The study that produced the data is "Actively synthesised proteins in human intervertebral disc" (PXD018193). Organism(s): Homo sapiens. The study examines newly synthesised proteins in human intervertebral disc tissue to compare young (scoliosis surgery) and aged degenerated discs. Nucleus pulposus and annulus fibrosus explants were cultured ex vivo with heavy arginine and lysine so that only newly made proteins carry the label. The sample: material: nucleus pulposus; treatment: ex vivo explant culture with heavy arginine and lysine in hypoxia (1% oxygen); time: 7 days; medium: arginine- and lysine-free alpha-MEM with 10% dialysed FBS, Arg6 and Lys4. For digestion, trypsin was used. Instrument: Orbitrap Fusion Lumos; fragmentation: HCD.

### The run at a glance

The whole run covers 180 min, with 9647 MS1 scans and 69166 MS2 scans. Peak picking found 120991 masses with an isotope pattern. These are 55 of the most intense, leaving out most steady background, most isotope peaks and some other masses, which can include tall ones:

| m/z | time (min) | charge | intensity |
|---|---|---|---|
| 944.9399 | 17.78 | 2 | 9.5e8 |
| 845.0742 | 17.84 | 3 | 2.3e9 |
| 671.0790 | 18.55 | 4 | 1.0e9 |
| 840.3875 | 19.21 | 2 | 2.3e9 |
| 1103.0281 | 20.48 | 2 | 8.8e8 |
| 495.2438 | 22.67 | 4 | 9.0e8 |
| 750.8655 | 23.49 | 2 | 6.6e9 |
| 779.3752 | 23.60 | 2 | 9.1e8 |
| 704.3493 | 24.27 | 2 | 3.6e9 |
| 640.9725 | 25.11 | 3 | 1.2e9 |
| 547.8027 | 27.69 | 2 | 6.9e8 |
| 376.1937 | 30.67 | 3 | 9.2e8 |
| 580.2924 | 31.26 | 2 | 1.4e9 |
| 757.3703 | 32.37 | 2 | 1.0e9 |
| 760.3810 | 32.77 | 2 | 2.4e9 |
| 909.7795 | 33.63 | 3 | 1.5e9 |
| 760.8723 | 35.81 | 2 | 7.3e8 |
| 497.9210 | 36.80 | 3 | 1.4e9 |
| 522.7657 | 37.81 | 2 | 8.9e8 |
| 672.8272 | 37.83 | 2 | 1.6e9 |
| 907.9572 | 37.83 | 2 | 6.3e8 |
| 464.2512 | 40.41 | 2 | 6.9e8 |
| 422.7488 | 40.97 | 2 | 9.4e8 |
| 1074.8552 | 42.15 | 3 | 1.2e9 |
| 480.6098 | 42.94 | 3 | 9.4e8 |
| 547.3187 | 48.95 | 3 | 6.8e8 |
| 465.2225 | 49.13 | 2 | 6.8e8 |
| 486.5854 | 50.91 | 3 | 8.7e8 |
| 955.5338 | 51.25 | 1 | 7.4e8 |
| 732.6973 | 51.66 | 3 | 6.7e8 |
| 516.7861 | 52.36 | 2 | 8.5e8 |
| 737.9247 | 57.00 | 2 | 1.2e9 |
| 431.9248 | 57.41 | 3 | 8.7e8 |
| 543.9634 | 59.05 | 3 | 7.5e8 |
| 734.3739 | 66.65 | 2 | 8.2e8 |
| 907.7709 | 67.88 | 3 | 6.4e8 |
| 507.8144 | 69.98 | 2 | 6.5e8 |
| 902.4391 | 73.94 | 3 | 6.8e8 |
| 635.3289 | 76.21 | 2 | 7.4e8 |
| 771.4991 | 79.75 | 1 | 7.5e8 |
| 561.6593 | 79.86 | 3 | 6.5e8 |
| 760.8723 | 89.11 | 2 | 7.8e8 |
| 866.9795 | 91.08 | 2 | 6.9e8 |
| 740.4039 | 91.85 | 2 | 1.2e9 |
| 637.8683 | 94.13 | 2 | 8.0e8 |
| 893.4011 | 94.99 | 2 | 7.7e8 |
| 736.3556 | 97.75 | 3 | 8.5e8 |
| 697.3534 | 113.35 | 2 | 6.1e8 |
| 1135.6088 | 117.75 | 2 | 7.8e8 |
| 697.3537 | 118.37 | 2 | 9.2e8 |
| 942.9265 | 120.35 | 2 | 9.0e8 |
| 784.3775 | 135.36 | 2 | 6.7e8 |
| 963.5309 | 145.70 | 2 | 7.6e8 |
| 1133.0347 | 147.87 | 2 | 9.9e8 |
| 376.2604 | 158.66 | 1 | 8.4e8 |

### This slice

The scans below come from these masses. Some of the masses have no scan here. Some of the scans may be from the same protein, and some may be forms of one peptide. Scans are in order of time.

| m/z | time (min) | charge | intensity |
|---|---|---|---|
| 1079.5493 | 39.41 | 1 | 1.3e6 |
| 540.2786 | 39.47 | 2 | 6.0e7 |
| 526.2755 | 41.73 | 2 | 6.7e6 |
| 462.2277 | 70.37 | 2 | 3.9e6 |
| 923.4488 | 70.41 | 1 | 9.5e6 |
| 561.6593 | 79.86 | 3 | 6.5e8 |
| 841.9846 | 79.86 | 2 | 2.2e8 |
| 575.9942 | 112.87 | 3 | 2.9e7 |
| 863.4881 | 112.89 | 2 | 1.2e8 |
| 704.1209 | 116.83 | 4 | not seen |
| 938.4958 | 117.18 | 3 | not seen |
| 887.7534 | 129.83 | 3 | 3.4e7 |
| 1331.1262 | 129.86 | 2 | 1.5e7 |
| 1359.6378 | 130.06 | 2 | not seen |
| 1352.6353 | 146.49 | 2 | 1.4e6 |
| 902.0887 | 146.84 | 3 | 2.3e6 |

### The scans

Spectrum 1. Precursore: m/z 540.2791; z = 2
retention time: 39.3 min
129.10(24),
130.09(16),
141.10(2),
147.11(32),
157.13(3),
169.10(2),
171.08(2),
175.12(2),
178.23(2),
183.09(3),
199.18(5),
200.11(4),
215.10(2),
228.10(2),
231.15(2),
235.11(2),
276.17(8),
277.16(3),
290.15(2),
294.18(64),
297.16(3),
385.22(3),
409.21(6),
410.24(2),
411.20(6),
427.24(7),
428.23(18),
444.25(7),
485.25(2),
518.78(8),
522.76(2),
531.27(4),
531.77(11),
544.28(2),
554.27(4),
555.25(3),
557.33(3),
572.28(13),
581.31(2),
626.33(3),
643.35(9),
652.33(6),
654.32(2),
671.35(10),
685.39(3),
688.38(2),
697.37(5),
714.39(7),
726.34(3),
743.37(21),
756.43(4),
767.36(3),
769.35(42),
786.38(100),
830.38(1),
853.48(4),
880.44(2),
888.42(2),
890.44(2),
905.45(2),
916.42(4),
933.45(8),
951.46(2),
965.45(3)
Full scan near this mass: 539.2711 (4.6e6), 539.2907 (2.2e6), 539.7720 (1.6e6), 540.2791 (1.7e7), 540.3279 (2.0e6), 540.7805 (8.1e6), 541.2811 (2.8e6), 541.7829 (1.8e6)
Best candidate: [Carbamyl]-RLDGSVDFK - 90%
Source protein: Fibrinogen gamma chain (FGG, P02679)
Peaks accounted for: [(129.10, "y1-H2O"), (130.09, "y1-NH3"), (147.11, "y1"), (200.11, "b1"), (215.10, "int(VD)"), (276.17, "y2-H2O"), (277.16, "y2-NH3"), (294.18, "y2"), (409.21, "y3"), (411.20, "b3-NH3"), (428.23, "b3"), (485.25, "b4"), (531.27, "prec-H2O²⁺"), (531.77, "prec-NH3²⁺"), (544.28, "a5"), (554.27, "b5-H2O"), (555.25, "b5-NH3"), (572.28, "b5"), (643.35, "a6"), (652.33, "y6"), (654.32, "b6-NH3"), (671.35, "b6"), (767.36, "y7"), (769.35, "b7-NH3"), (786.38, "b7"), (880.44, "y8"), (905.45, "a8"), (916.42, "b8-NH3"), (933.45, "b8")]

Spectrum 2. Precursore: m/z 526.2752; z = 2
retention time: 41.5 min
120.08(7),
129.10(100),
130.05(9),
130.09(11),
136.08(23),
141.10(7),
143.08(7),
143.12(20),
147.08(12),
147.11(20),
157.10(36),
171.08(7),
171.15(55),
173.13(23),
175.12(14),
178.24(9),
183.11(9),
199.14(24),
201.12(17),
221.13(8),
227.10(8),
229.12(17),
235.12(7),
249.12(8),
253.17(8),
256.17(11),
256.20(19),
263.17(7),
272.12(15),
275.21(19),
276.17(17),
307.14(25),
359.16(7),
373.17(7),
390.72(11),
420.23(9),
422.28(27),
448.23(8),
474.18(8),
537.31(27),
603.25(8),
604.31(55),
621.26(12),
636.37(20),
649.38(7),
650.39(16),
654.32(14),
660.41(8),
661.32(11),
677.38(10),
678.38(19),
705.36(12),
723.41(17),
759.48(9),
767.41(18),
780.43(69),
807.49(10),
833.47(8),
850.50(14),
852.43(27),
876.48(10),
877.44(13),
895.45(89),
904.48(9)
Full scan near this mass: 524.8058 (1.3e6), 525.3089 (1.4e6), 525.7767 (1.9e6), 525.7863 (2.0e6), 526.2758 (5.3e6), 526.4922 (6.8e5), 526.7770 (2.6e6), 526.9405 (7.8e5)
Best candidate: [Carbamyl]-LDGSVDFKK - 85%; else other - 15%
Source protein: Fibrinogen gamma chain (FGG, P02679)
Peaks accounted for: [(120.08, "imm. F"), (129.10, "a1"), (130.09, "y1-NH3"), (147.11, "y1"), (157.10, "b1"), (272.12, "b2"), (275.21, "y2"), (276.17, "int(FK)"), (359.16, "int(DGSV)"), (390.72, "y7²⁺"), (422.28, "y3"), (448.23, "y8²⁺"), (537.31, "y4"), (636.37, "y5"), (723.41, "y6"), (780.43, "y7"), (877.44, "y8-H2O"), (895.45, "y8")]

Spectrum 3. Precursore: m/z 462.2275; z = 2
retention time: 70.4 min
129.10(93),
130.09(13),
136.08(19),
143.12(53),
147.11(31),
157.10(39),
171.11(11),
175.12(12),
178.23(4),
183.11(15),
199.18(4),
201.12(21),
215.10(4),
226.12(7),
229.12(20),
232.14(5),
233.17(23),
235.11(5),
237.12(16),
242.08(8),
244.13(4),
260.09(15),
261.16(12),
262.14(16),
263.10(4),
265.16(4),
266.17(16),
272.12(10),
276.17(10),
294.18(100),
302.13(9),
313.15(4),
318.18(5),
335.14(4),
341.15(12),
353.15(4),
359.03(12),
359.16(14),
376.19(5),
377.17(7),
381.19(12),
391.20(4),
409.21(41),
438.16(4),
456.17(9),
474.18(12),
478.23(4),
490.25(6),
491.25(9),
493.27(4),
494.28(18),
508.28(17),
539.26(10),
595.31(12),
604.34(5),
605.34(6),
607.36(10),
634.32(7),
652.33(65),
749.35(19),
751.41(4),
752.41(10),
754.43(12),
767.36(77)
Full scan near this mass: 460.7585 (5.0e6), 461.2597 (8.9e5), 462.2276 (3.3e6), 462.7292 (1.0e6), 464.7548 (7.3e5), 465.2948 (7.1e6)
Compared with scan 2, the neutral mass is about 128.10 Da lighter. Shared peaks include that scan's b1, b2 and y1. Shifted by that mass: scan 2's y3 to 294.18 (y2 here), y4 to 409.21 (y3 here), y5 to 508.28 (y4 here), y6 to 595.31 (y5 here), y7 to 652.33 (y6 here).
Best candidate: [Carbamyl]-LDGSVDFK - 90%
Source protein: Fibrinogen gamma chain (FGG, P02679)
Peaks accounted for: [(129.10, "a1"), (130.09, "y1-NH3"), (147.11, "y1"), (157.10, "b1"), (215.10, "int(VD)"), (235.11, "int(DF-CO)"), (242.08, "int(DGS-H2O)"), (244.13, "a2"), (260.09, "int(DGS)"), (263.10, "int(DF)"), (272.12, "b2"), (276.17, "y2-H2O"), (294.18, "y2"), (302.13, "int(SVD)"), (359.16, "int(DGSV)"), (391.20, "y3-H2O"), (409.21, "y3"), (491.25, "y4-NH3"), (508.28, "y4"), (595.31, "y5"), (634.32, "y6-H2O"), (652.33, "y6"), (749.35, "y7-H2O"), (767.36, "y7")]

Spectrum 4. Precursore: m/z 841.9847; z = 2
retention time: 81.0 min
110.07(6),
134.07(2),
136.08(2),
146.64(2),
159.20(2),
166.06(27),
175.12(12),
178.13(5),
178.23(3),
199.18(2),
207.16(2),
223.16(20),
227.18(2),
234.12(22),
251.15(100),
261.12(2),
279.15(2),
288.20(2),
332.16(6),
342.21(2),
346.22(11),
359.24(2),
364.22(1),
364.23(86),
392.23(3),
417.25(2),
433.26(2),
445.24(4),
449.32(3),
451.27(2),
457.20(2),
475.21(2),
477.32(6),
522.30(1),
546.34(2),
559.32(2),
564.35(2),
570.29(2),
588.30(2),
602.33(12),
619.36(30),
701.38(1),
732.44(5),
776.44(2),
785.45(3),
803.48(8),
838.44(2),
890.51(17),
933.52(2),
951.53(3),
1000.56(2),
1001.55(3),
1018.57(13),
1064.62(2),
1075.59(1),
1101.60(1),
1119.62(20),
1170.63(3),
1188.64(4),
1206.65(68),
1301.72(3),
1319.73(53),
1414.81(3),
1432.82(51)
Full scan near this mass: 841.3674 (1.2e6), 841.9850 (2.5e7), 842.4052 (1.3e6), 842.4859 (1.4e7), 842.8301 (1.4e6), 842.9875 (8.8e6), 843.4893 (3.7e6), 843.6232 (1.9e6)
Best candidate: IHLISTQSAIPYALR - 99%
Source protein: Fibrinogen gamma chain (FGG, P02679)
Peaks accounted for: [(110.07, "imm. H"), (136.08, "imm. Y"), (175.12, "y1"), (199.18, "int(LI-CO)"), (223.16, "a2"), (227.18, "int(LI)"), (251.15, "b2"), (261.12, "int(PY)"), (288.20, "y2"), (332.16, "int(PYA)"), (342.21, "y3-NH3"), (346.22, "b3-H2O"), (359.24, "y3"), (364.23, "b3"), (445.24, "int(AIPY)"), (449.32, "a4"), (451.27, "int(HLIS)"), (477.32, "b4"), (522.30, "y4"), (546.34, "b5-H2O"), (564.35, "b5"), (602.33, "y5-NH3"), (619.36, "y5"), (732.44, "y6"), (785.45, "y14²⁺"), (803.48, "y7"), (890.51, "y8"), (933.52, "b9-H2O"), (951.53, "b9"), (1000.56, "y9-H2O"), (1001.55, "y9-NH3"), (1018.57, "y9"), (1064.62, "b10"), (1101.60, "y10-H2O"), (1119.62, "y10"), (1188.64, "y11-H2O"), (1206.65, "y11"), (1301.72, "y12-H2O"), (1319.73, "y12"), (1414.81, "y13-H2O"), (1432.82, "y13")]

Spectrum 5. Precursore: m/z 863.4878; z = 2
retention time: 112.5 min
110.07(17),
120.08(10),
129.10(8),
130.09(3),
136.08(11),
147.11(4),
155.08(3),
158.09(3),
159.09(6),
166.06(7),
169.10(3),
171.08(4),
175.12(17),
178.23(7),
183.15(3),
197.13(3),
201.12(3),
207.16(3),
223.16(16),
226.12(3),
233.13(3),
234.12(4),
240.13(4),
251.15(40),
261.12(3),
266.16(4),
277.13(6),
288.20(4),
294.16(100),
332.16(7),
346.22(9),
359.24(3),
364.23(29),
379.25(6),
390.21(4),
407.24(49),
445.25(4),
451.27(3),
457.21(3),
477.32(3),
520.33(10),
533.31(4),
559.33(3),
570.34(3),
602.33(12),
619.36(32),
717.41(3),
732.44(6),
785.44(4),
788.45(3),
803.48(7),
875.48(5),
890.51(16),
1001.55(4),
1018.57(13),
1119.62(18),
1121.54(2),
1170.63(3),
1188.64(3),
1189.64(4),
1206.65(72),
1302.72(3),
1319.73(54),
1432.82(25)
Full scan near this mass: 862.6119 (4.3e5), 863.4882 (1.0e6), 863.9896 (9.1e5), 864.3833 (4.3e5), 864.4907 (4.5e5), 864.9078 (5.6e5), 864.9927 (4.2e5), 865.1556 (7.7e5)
Against scan 4, the neutral mass is about 43.01 Da heavier. Shared peaks include that scan's y7, y8, y9, y10, y11, y12, y13 and y14²⁺. Moved by the same mass: scan 4's b2 to 294.16, b3 to 407.24, b4 to 520.33.
Best candidate: [Carbamyl]-IHLISTQSAIPYALR - 90%
Source protein: Fibrinogen gamma chain (FGG, P02679)
Peaks accounted for: [(110.07, "imm. H"), (129.10, "a1"), (136.08, "imm. Y"), (158.09, "y1-NH3"), (175.12, "y1"), (201.12, "int(IS)"), (223.16, "int(HL-CO)"), (233.13, "int(PY-CO)"), (251.15, "int(HL)"), (261.12, "int(PY)"), (266.16, "a2"), (288.20, "y2"), (294.16, "b2"), (332.16, "int(PYA)"), (359.24, "y3"), (364.23, "int(HLI)"), (379.25, "a3"), (407.24, "b3"), (445.25, "int(AIPY)"), (451.27, "int(HLIS)"), (520.33, "b4"), (602.33, "y5-NH3"), (619.36, "y5"), (732.44, "y6"), (785.44, "y14²⁺"), (803.48, "y7"), (890.51, "y8"), (1001.55, "y9-NH3"), (1018.57, "y9"), (1119.62, "y10"), (1188.64, "y11-H2O"), (1189.64, "y11-H2O M+1"), (1206.65, "y11"), (1302.72, "y12-NH3"), (1319.73, "y12"), (1432.82, "y13")]

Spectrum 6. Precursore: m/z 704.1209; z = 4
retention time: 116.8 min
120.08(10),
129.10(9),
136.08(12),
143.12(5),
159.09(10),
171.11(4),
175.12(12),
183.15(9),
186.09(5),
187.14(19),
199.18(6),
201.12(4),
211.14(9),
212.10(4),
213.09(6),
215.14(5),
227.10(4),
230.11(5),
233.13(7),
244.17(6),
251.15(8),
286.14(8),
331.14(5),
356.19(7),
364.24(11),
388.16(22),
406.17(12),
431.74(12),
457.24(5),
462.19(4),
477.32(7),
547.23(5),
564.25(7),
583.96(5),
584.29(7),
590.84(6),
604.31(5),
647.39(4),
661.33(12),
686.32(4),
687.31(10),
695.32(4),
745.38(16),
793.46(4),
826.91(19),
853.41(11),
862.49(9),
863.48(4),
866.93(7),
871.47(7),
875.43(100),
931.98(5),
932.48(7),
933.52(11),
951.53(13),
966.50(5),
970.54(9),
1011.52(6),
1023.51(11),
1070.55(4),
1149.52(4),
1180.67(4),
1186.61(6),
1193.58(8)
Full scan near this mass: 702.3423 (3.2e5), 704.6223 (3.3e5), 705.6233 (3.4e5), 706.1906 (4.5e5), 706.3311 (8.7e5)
Best candidate: IHLISTQSAIPYALRVELEDW[Dioxidation]NGR - 40%; else other - 60%
Source protein: Fibrinogen gamma chain (FGG, P02679), if the peptide is right
Peaks accounted for: [(136.08, "imm. Y"), (159.09, "imm. W"), (175.12, "y1"), (183.15, "int(IP-CO)"), (201.12, "int(IS)"), (211.14, "int(IP)"), (212.10, "int(TQ-H2O)"), (230.11, "int(TQ)"), (251.15, "b2"), (331.14, "y5-H2O²⁺"), (364.24, "b3"), (431.74, "b8-H2O²⁺"), (477.32, "b4"), (547.23, "y4-NH3"), (564.25, "y4"), (583.96, "y14³⁺"), (584.29, "y14³⁺ M+1"), (647.39, "b6-H2O"), (745.38, "y12²⁺"), (793.46, "b7"), (826.91, "y13²⁺"), (862.49, "b8-H2O"), (866.93, "y14-NH3²⁺"), (875.43, "y14²⁺"), (931.98, "y15²⁺"), (932.48, "y15²⁺ M+1"), (933.52, "b9-H2O"), (951.53, "b9"), (1149.52, "y9")]

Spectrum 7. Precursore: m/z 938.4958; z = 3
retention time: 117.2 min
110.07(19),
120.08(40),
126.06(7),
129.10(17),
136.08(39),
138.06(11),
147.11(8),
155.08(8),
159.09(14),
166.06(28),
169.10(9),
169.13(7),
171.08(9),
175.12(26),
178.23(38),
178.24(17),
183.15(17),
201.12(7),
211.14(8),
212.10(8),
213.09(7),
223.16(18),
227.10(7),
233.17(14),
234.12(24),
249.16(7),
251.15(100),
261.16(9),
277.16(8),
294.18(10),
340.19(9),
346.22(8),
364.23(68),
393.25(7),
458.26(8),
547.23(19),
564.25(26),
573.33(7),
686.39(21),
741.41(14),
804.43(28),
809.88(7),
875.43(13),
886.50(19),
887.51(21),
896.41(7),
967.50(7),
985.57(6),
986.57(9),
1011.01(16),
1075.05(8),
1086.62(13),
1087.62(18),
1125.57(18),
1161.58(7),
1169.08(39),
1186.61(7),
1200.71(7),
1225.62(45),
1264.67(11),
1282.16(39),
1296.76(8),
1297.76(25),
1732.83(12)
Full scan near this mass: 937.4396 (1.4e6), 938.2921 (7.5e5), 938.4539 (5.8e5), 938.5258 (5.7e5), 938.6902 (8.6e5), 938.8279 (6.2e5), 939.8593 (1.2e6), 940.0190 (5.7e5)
Best candidate: IHLISTQSAIPYALRVELEDW[Dioxidation]NGR - 40%; else other - 60%
Source protein: Fibrinogen gamma chain (FGG, P02679), if the peptide is right
Peaks accounted for: [(110.07, "imm. H"), (136.08, "imm. Y"), (159.09, "imm. W"), (175.12, "y1"), (183.15, "int(IP-CO)"), (201.12, "int(IS)"), (211.14, "int(IP)"), (223.16, "a2"), (251.15, "b2"), (346.22, "b3-H2O"), (364.23, "b3"), (547.23, "y4-NH3"), (564.25, "y4"), (875.43, "y14²⁺"), (967.50, "y16²⁺"), (1011.01, "y17²⁺"), (1125.57, "y19²⁺"), (1169.08, "y20²⁺"), (1225.62, "y21²⁺"), (1282.16, "y22²⁺"), (1732.83, "y14-NH3")]

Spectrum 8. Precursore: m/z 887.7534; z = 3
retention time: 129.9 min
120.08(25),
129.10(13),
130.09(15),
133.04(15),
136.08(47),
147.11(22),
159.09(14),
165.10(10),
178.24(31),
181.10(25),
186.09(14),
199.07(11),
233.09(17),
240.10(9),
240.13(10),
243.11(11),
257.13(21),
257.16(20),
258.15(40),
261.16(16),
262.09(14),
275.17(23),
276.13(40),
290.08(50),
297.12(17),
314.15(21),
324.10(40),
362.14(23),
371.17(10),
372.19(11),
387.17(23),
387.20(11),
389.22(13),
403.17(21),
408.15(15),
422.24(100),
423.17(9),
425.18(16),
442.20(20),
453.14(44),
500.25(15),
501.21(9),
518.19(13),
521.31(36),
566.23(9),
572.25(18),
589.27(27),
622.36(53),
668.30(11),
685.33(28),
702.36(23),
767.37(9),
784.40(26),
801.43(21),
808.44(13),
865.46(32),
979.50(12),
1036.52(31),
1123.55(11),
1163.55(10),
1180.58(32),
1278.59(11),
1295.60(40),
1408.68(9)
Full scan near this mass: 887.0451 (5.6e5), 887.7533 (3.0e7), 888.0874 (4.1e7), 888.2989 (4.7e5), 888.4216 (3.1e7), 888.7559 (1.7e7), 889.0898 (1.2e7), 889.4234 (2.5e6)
Best candidate: ANQQFLVYC[Carbamidomethyl]EIDGSGNGWTVFQK - 99%
Source protein: Fibrinogen gamma chain (FGG, P02679)
Peaks accounted for: [(120.08, "imm. F"), (129.10, "y1-H2O"), (130.09, "y1-NH3"), (133.04, "imm. C(cam)"), (136.08, "imm. Y"), (147.11, "y1"), (159.09, "imm. W"), (186.09, "b2"), (243.11, "int(NQ)"), (257.13, "int(QQ)"), (257.16, "y2-H2O"), (258.15, "y2-NH3"), (261.16, "y4²⁺"), (262.09, "int(C[Carbamidomethyl]E-CO)"), (275.17, "y2"), (276.13, "int(QF)"), (290.08, "int(C[Carbamidomethyl]E)"), (297.12, "b3-NH3"), (314.15, "b3"), (324.10, "int(YC[Carbamidomethyl])"), (371.17, "int(NQQ)"), (387.20, "int(WTV)"), (389.22, "int(QFL)"), (403.17, "int(C[Carbamidomethyl]EI)"), (422.24, "y3"), (423.17, "int(VYC[Carbamidomethyl])"), (425.18, "b4-NH3"), (442.20, "b4"), (453.14, "int(YC[Carbamidomethyl]E)"), (518.19, "int(C[Carbamidomethyl]EID)"), (521.31, "y4"), (566.23, "int(YC[Carbamidomethyl]EI)"), (572.25, "b5-NH3"), (589.27, "b5"), (622.36, "y5"), (685.33, "b6-NH3"), (702.36, "b6"), (784.40, "b7-NH3"), (801.43, "b7"), (808.44, "y6"), (865.46, "y7"), (979.50, "y8"), (1036.52, "y9"), (1123.55, "y10"), (1163.55, "y11-NH3"), (1180.58, "y11"), (1295.60, "y12"), (1408.68, "y13")]

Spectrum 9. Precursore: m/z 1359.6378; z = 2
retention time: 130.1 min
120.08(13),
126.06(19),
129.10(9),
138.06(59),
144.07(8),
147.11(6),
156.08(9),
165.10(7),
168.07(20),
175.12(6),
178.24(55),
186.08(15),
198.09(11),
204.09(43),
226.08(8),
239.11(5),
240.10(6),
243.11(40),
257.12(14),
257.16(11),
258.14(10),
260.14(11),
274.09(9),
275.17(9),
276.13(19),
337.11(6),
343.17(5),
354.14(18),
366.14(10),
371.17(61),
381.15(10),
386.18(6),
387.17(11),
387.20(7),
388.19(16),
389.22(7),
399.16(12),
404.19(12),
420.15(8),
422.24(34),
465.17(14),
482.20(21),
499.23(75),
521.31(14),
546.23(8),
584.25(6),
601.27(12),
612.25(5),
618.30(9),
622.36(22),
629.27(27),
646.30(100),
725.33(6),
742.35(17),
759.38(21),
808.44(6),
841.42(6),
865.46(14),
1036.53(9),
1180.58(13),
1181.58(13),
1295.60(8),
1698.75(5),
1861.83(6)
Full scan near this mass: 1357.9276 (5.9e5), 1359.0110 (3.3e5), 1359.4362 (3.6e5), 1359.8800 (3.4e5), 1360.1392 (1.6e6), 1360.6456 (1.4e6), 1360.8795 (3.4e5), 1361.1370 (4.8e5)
Against scan 8, the neutral mass is about 57.02 Da heavier. Shared peaks include scan 8's y3, y4, y5, y6, y7, y9, y11 and y12. Shifted by that mass: scan 8's b2 to 243.11, b3 to 371.17, b4 to 499.23, b5 to 646.30, b6 to 759.38.
Best candidate: [Carbamidomethyl]-ANQQFLVYC[Carbamidomethyl]EIDGSGNGWTVFQK - 60%; else other - 40%
Source protein: Fibrinogen gamma chain (FGG, P02679), if the peptide is right
Peaks accounted for: [(120.08, "imm. F"), (129.10, "y1-H2O"), (147.11, "y1"), (226.08, "b2-NH3"), (243.11, "b2"), (257.12, "int(QQ)"), (257.16, "y2-H2O"), (258.14, "y2-NH3"), (275.17, "y2"), (276.13, "int(QF)"), (343.17, "a3"), (354.14, "b3-NH3"), (371.17, "b3"), (387.20, "int(WTV)"), (389.22, "int(QFL)"), (404.19, "int(QQF)"), (422.24, "y3"), (482.20, "b4-NH3"), (499.23, "b4"), (521.31, "y4"), (618.30, "a5"), (622.36, "y5"), (629.27, "b5-NH3"), (646.30, "b5"), (742.35, "b6-NH3"), (759.38, "b6"), (808.44, "y6"), (841.42, "b7-NH3"), (865.46, "y7"), (1036.53, "y9"), (1180.58, "y11"), (1181.58, "y11 M+1"), (1295.60, "y12")]

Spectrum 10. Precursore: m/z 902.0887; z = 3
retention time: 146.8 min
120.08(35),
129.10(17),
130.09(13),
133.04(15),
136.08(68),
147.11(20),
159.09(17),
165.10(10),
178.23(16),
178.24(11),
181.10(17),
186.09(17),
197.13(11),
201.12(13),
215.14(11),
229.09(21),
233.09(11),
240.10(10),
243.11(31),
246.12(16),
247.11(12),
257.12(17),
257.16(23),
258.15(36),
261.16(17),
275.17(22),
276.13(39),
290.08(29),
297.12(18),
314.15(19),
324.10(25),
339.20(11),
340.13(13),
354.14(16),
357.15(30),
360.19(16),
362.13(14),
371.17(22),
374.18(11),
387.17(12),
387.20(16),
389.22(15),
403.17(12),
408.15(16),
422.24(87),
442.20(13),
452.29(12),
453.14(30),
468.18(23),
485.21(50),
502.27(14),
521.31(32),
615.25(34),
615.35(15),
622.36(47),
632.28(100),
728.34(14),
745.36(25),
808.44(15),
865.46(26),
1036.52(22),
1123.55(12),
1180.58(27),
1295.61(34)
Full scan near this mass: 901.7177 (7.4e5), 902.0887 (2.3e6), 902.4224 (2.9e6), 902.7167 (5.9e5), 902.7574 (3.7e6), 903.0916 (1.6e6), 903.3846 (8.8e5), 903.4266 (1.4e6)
Relative to scan 8, the neutral mass is about 43.01 Da heavier. The peaks in common include that scan's y4²⁺, y5, y6, y7, y9, y10, y11 and y12. Moved by the same mass: scan 8's b2 to 229.09, b3 to 357.15, b4 to 485.21, b5 to 632.28, b6 to 745.36.
Best candidate: [Carbamyl]-ANQQFLVYC[Carbamidomethyl]EIDGSGNGWTVFQK - 65%; else other - 35%
Source protein: Fibrinogen gamma chain (FGG, P02679), if the peptide is right
Peaks accounted for: [(120.08, "imm. F"), (129.10, "y1-H2O"), (130.09, "y1-NH3"), (133.04, "imm. C(cam)"), (136.08, "imm. Y"), (147.11, "y1"), (159.09, "imm. W"), (201.12, "int(TV)"), (229.09, "b2"), (243.11, "int(NQ)"), (257.12, "int(QQ)"), (257.16, "y2-H2O"), (258.15, "y2-NH3"), (261.16, "y4²⁺"), (275.17, "y2"), (276.13, "int(QF)"), (290.08, "int(C[Carbamidomethyl]E)"), (324.10, "int(YC[Carbamidomethyl])"), (340.13, "b3-NH3"), (357.15, "b3"), (371.17, "int(NQQ)"), (387.20, "int(WTV)"), (389.22, "int(QFL)"), (403.17, "int(C[Carbamidomethyl]EI)"), (422.24, "y3"), (453.14, "int(YC[Carbamidomethyl]E)"), (468.18, "b4-NH3"), (485.21, "b4"), (521.31, "y4"), (615.25, "b5-NH3"), (622.36, "y5"), (632.28, "b5"), (728.34, "b6-NH3"), (745.36, "b6"), (808.44, "y6"), (865.46, "y7"), (1036.52, "y9"), (1123.55, "y10"), (1180.58, "y11"), (1295.61, "y12")]

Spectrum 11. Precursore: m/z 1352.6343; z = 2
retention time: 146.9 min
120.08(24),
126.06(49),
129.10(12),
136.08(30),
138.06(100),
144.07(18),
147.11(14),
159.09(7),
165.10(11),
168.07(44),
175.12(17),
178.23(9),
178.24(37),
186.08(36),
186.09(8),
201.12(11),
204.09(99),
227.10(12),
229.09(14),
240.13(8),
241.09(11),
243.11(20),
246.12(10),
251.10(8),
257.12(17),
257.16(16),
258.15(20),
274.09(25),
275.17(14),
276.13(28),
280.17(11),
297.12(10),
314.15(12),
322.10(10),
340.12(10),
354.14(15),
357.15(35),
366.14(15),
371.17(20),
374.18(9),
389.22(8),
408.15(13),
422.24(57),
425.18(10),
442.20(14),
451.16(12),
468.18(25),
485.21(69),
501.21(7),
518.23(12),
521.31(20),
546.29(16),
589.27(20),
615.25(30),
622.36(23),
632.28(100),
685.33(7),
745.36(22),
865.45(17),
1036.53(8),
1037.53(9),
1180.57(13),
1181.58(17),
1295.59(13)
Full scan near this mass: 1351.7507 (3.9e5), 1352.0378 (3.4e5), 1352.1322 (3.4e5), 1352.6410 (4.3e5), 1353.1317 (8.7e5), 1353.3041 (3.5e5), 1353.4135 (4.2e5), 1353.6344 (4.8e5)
Against scan 8, the neutral mass is about 43.02 Da heavier. The peaks in common include scan 8's y1, y2, y3, y4, y5, y7, y9 and y11. Shifted by that mass: scan 8's b3 to 357.15, b4 to 485.21, b5 to 632.28, b6 to 745.36.
Best candidate: [Carbamyl]-ANQQFLVYC[Carbamidomethyl]EIDGSGNGWTVFQK - 85%; else other - 15%
Source protein: Fibrinogen gamma chain (FGG, P02679)
Peaks accounted for: [(120.08, "imm. F"), (129.10, "y1-H2O"), (136.08, "imm. Y"), (147.11, "y1"), (159.09, "imm. W"), (229.09, "b2"), (257.16, "y2-H2O"), (258.15, "y2-NH3"), (275.17, "y2"), (340.12, "b3-NH3"), (357.15, "b3"), (371.17, "int(NQQ)"), (389.22, "int(QFL)"), (422.24, "y3"), (468.18, "b4-NH3"), (485.21, "b4"), (518.23, "int(NQQF)"), (521.31, "y4"), (615.25, "b5-NH3"), (622.36, "y5"), (632.28, "b5"), (745.36, "b6"), (865.45, "y7"), (1036.53, "y9"), (1037.53, "y9 M+1"), (1180.57, "y11"), (1181.58, "y11 M+1")]

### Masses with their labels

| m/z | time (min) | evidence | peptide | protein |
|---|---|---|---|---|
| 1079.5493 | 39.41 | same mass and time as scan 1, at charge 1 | [Carbamyl]-RLDGSVDFK | FGG |
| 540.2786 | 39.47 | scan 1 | [Carbamyl]-RLDGSVDFK | FGG |
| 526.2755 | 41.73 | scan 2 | [Carbamyl]-LDGSVDFKK | FGG |
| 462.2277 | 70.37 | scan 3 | [Carbamyl]-LDGSVDFK | FGG |
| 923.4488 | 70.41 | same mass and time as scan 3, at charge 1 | [Carbamyl]-LDGSVDFK | FGG |
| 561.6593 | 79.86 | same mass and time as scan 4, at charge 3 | IHLISTQSAIPYALR | FGG |
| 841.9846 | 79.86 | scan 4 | IHLISTQSAIPYALR | FGG |
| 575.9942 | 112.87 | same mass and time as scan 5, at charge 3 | [Carbamyl]-IHLISTQSAIPYALR | FGG |
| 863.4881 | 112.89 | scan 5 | [Carbamyl]-IHLISTQSAIPYALR | FGG |
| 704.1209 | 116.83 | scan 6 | IHLISTQSAIPYALRVELEDW[Dioxidation]NGR (only a guess) | FGG, if the peptide is right |
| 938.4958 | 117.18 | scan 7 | IHLISTQSAIPYALRVELEDW[Dioxidation]NGR (only a guess) | FGG, if the peptide is right |
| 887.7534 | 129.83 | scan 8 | ANQQFLVYC[Carbamidomethyl]EIDGSGNGWTVFQK | FGG |
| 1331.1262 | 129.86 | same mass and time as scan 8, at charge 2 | ANQQFLVYC[Carbamidomethyl]EIDGSGNGWTVFQK | FGG |
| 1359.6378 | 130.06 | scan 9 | [Carbamidomethyl]-ANQQFLVYC[Carbamidomethyl]EIDGSGNGWTVFQK (uncertain) | FGG, if the peptide is right |
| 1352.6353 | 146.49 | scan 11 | [Carbamyl]-ANQQFLVYC[Carbamidomethyl]EIDGSGNGWTVFQK | FGG |
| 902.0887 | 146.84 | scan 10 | [Carbamyl]-ANQQFLVYC[Carbamidomethyl]EIDGSGNGWTVFQK (uncertain) | FGG, if the peptide is right |

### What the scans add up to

- Scans 1, 2, 3, 4, 5, 8 and 11: 5 peptides of Fibrinogen gamma chain (FGG, P02679). These scans cover residues 200-232 and 259-273 of its 453 residues. Scans 6, 7, 9 and 10 may belong here too.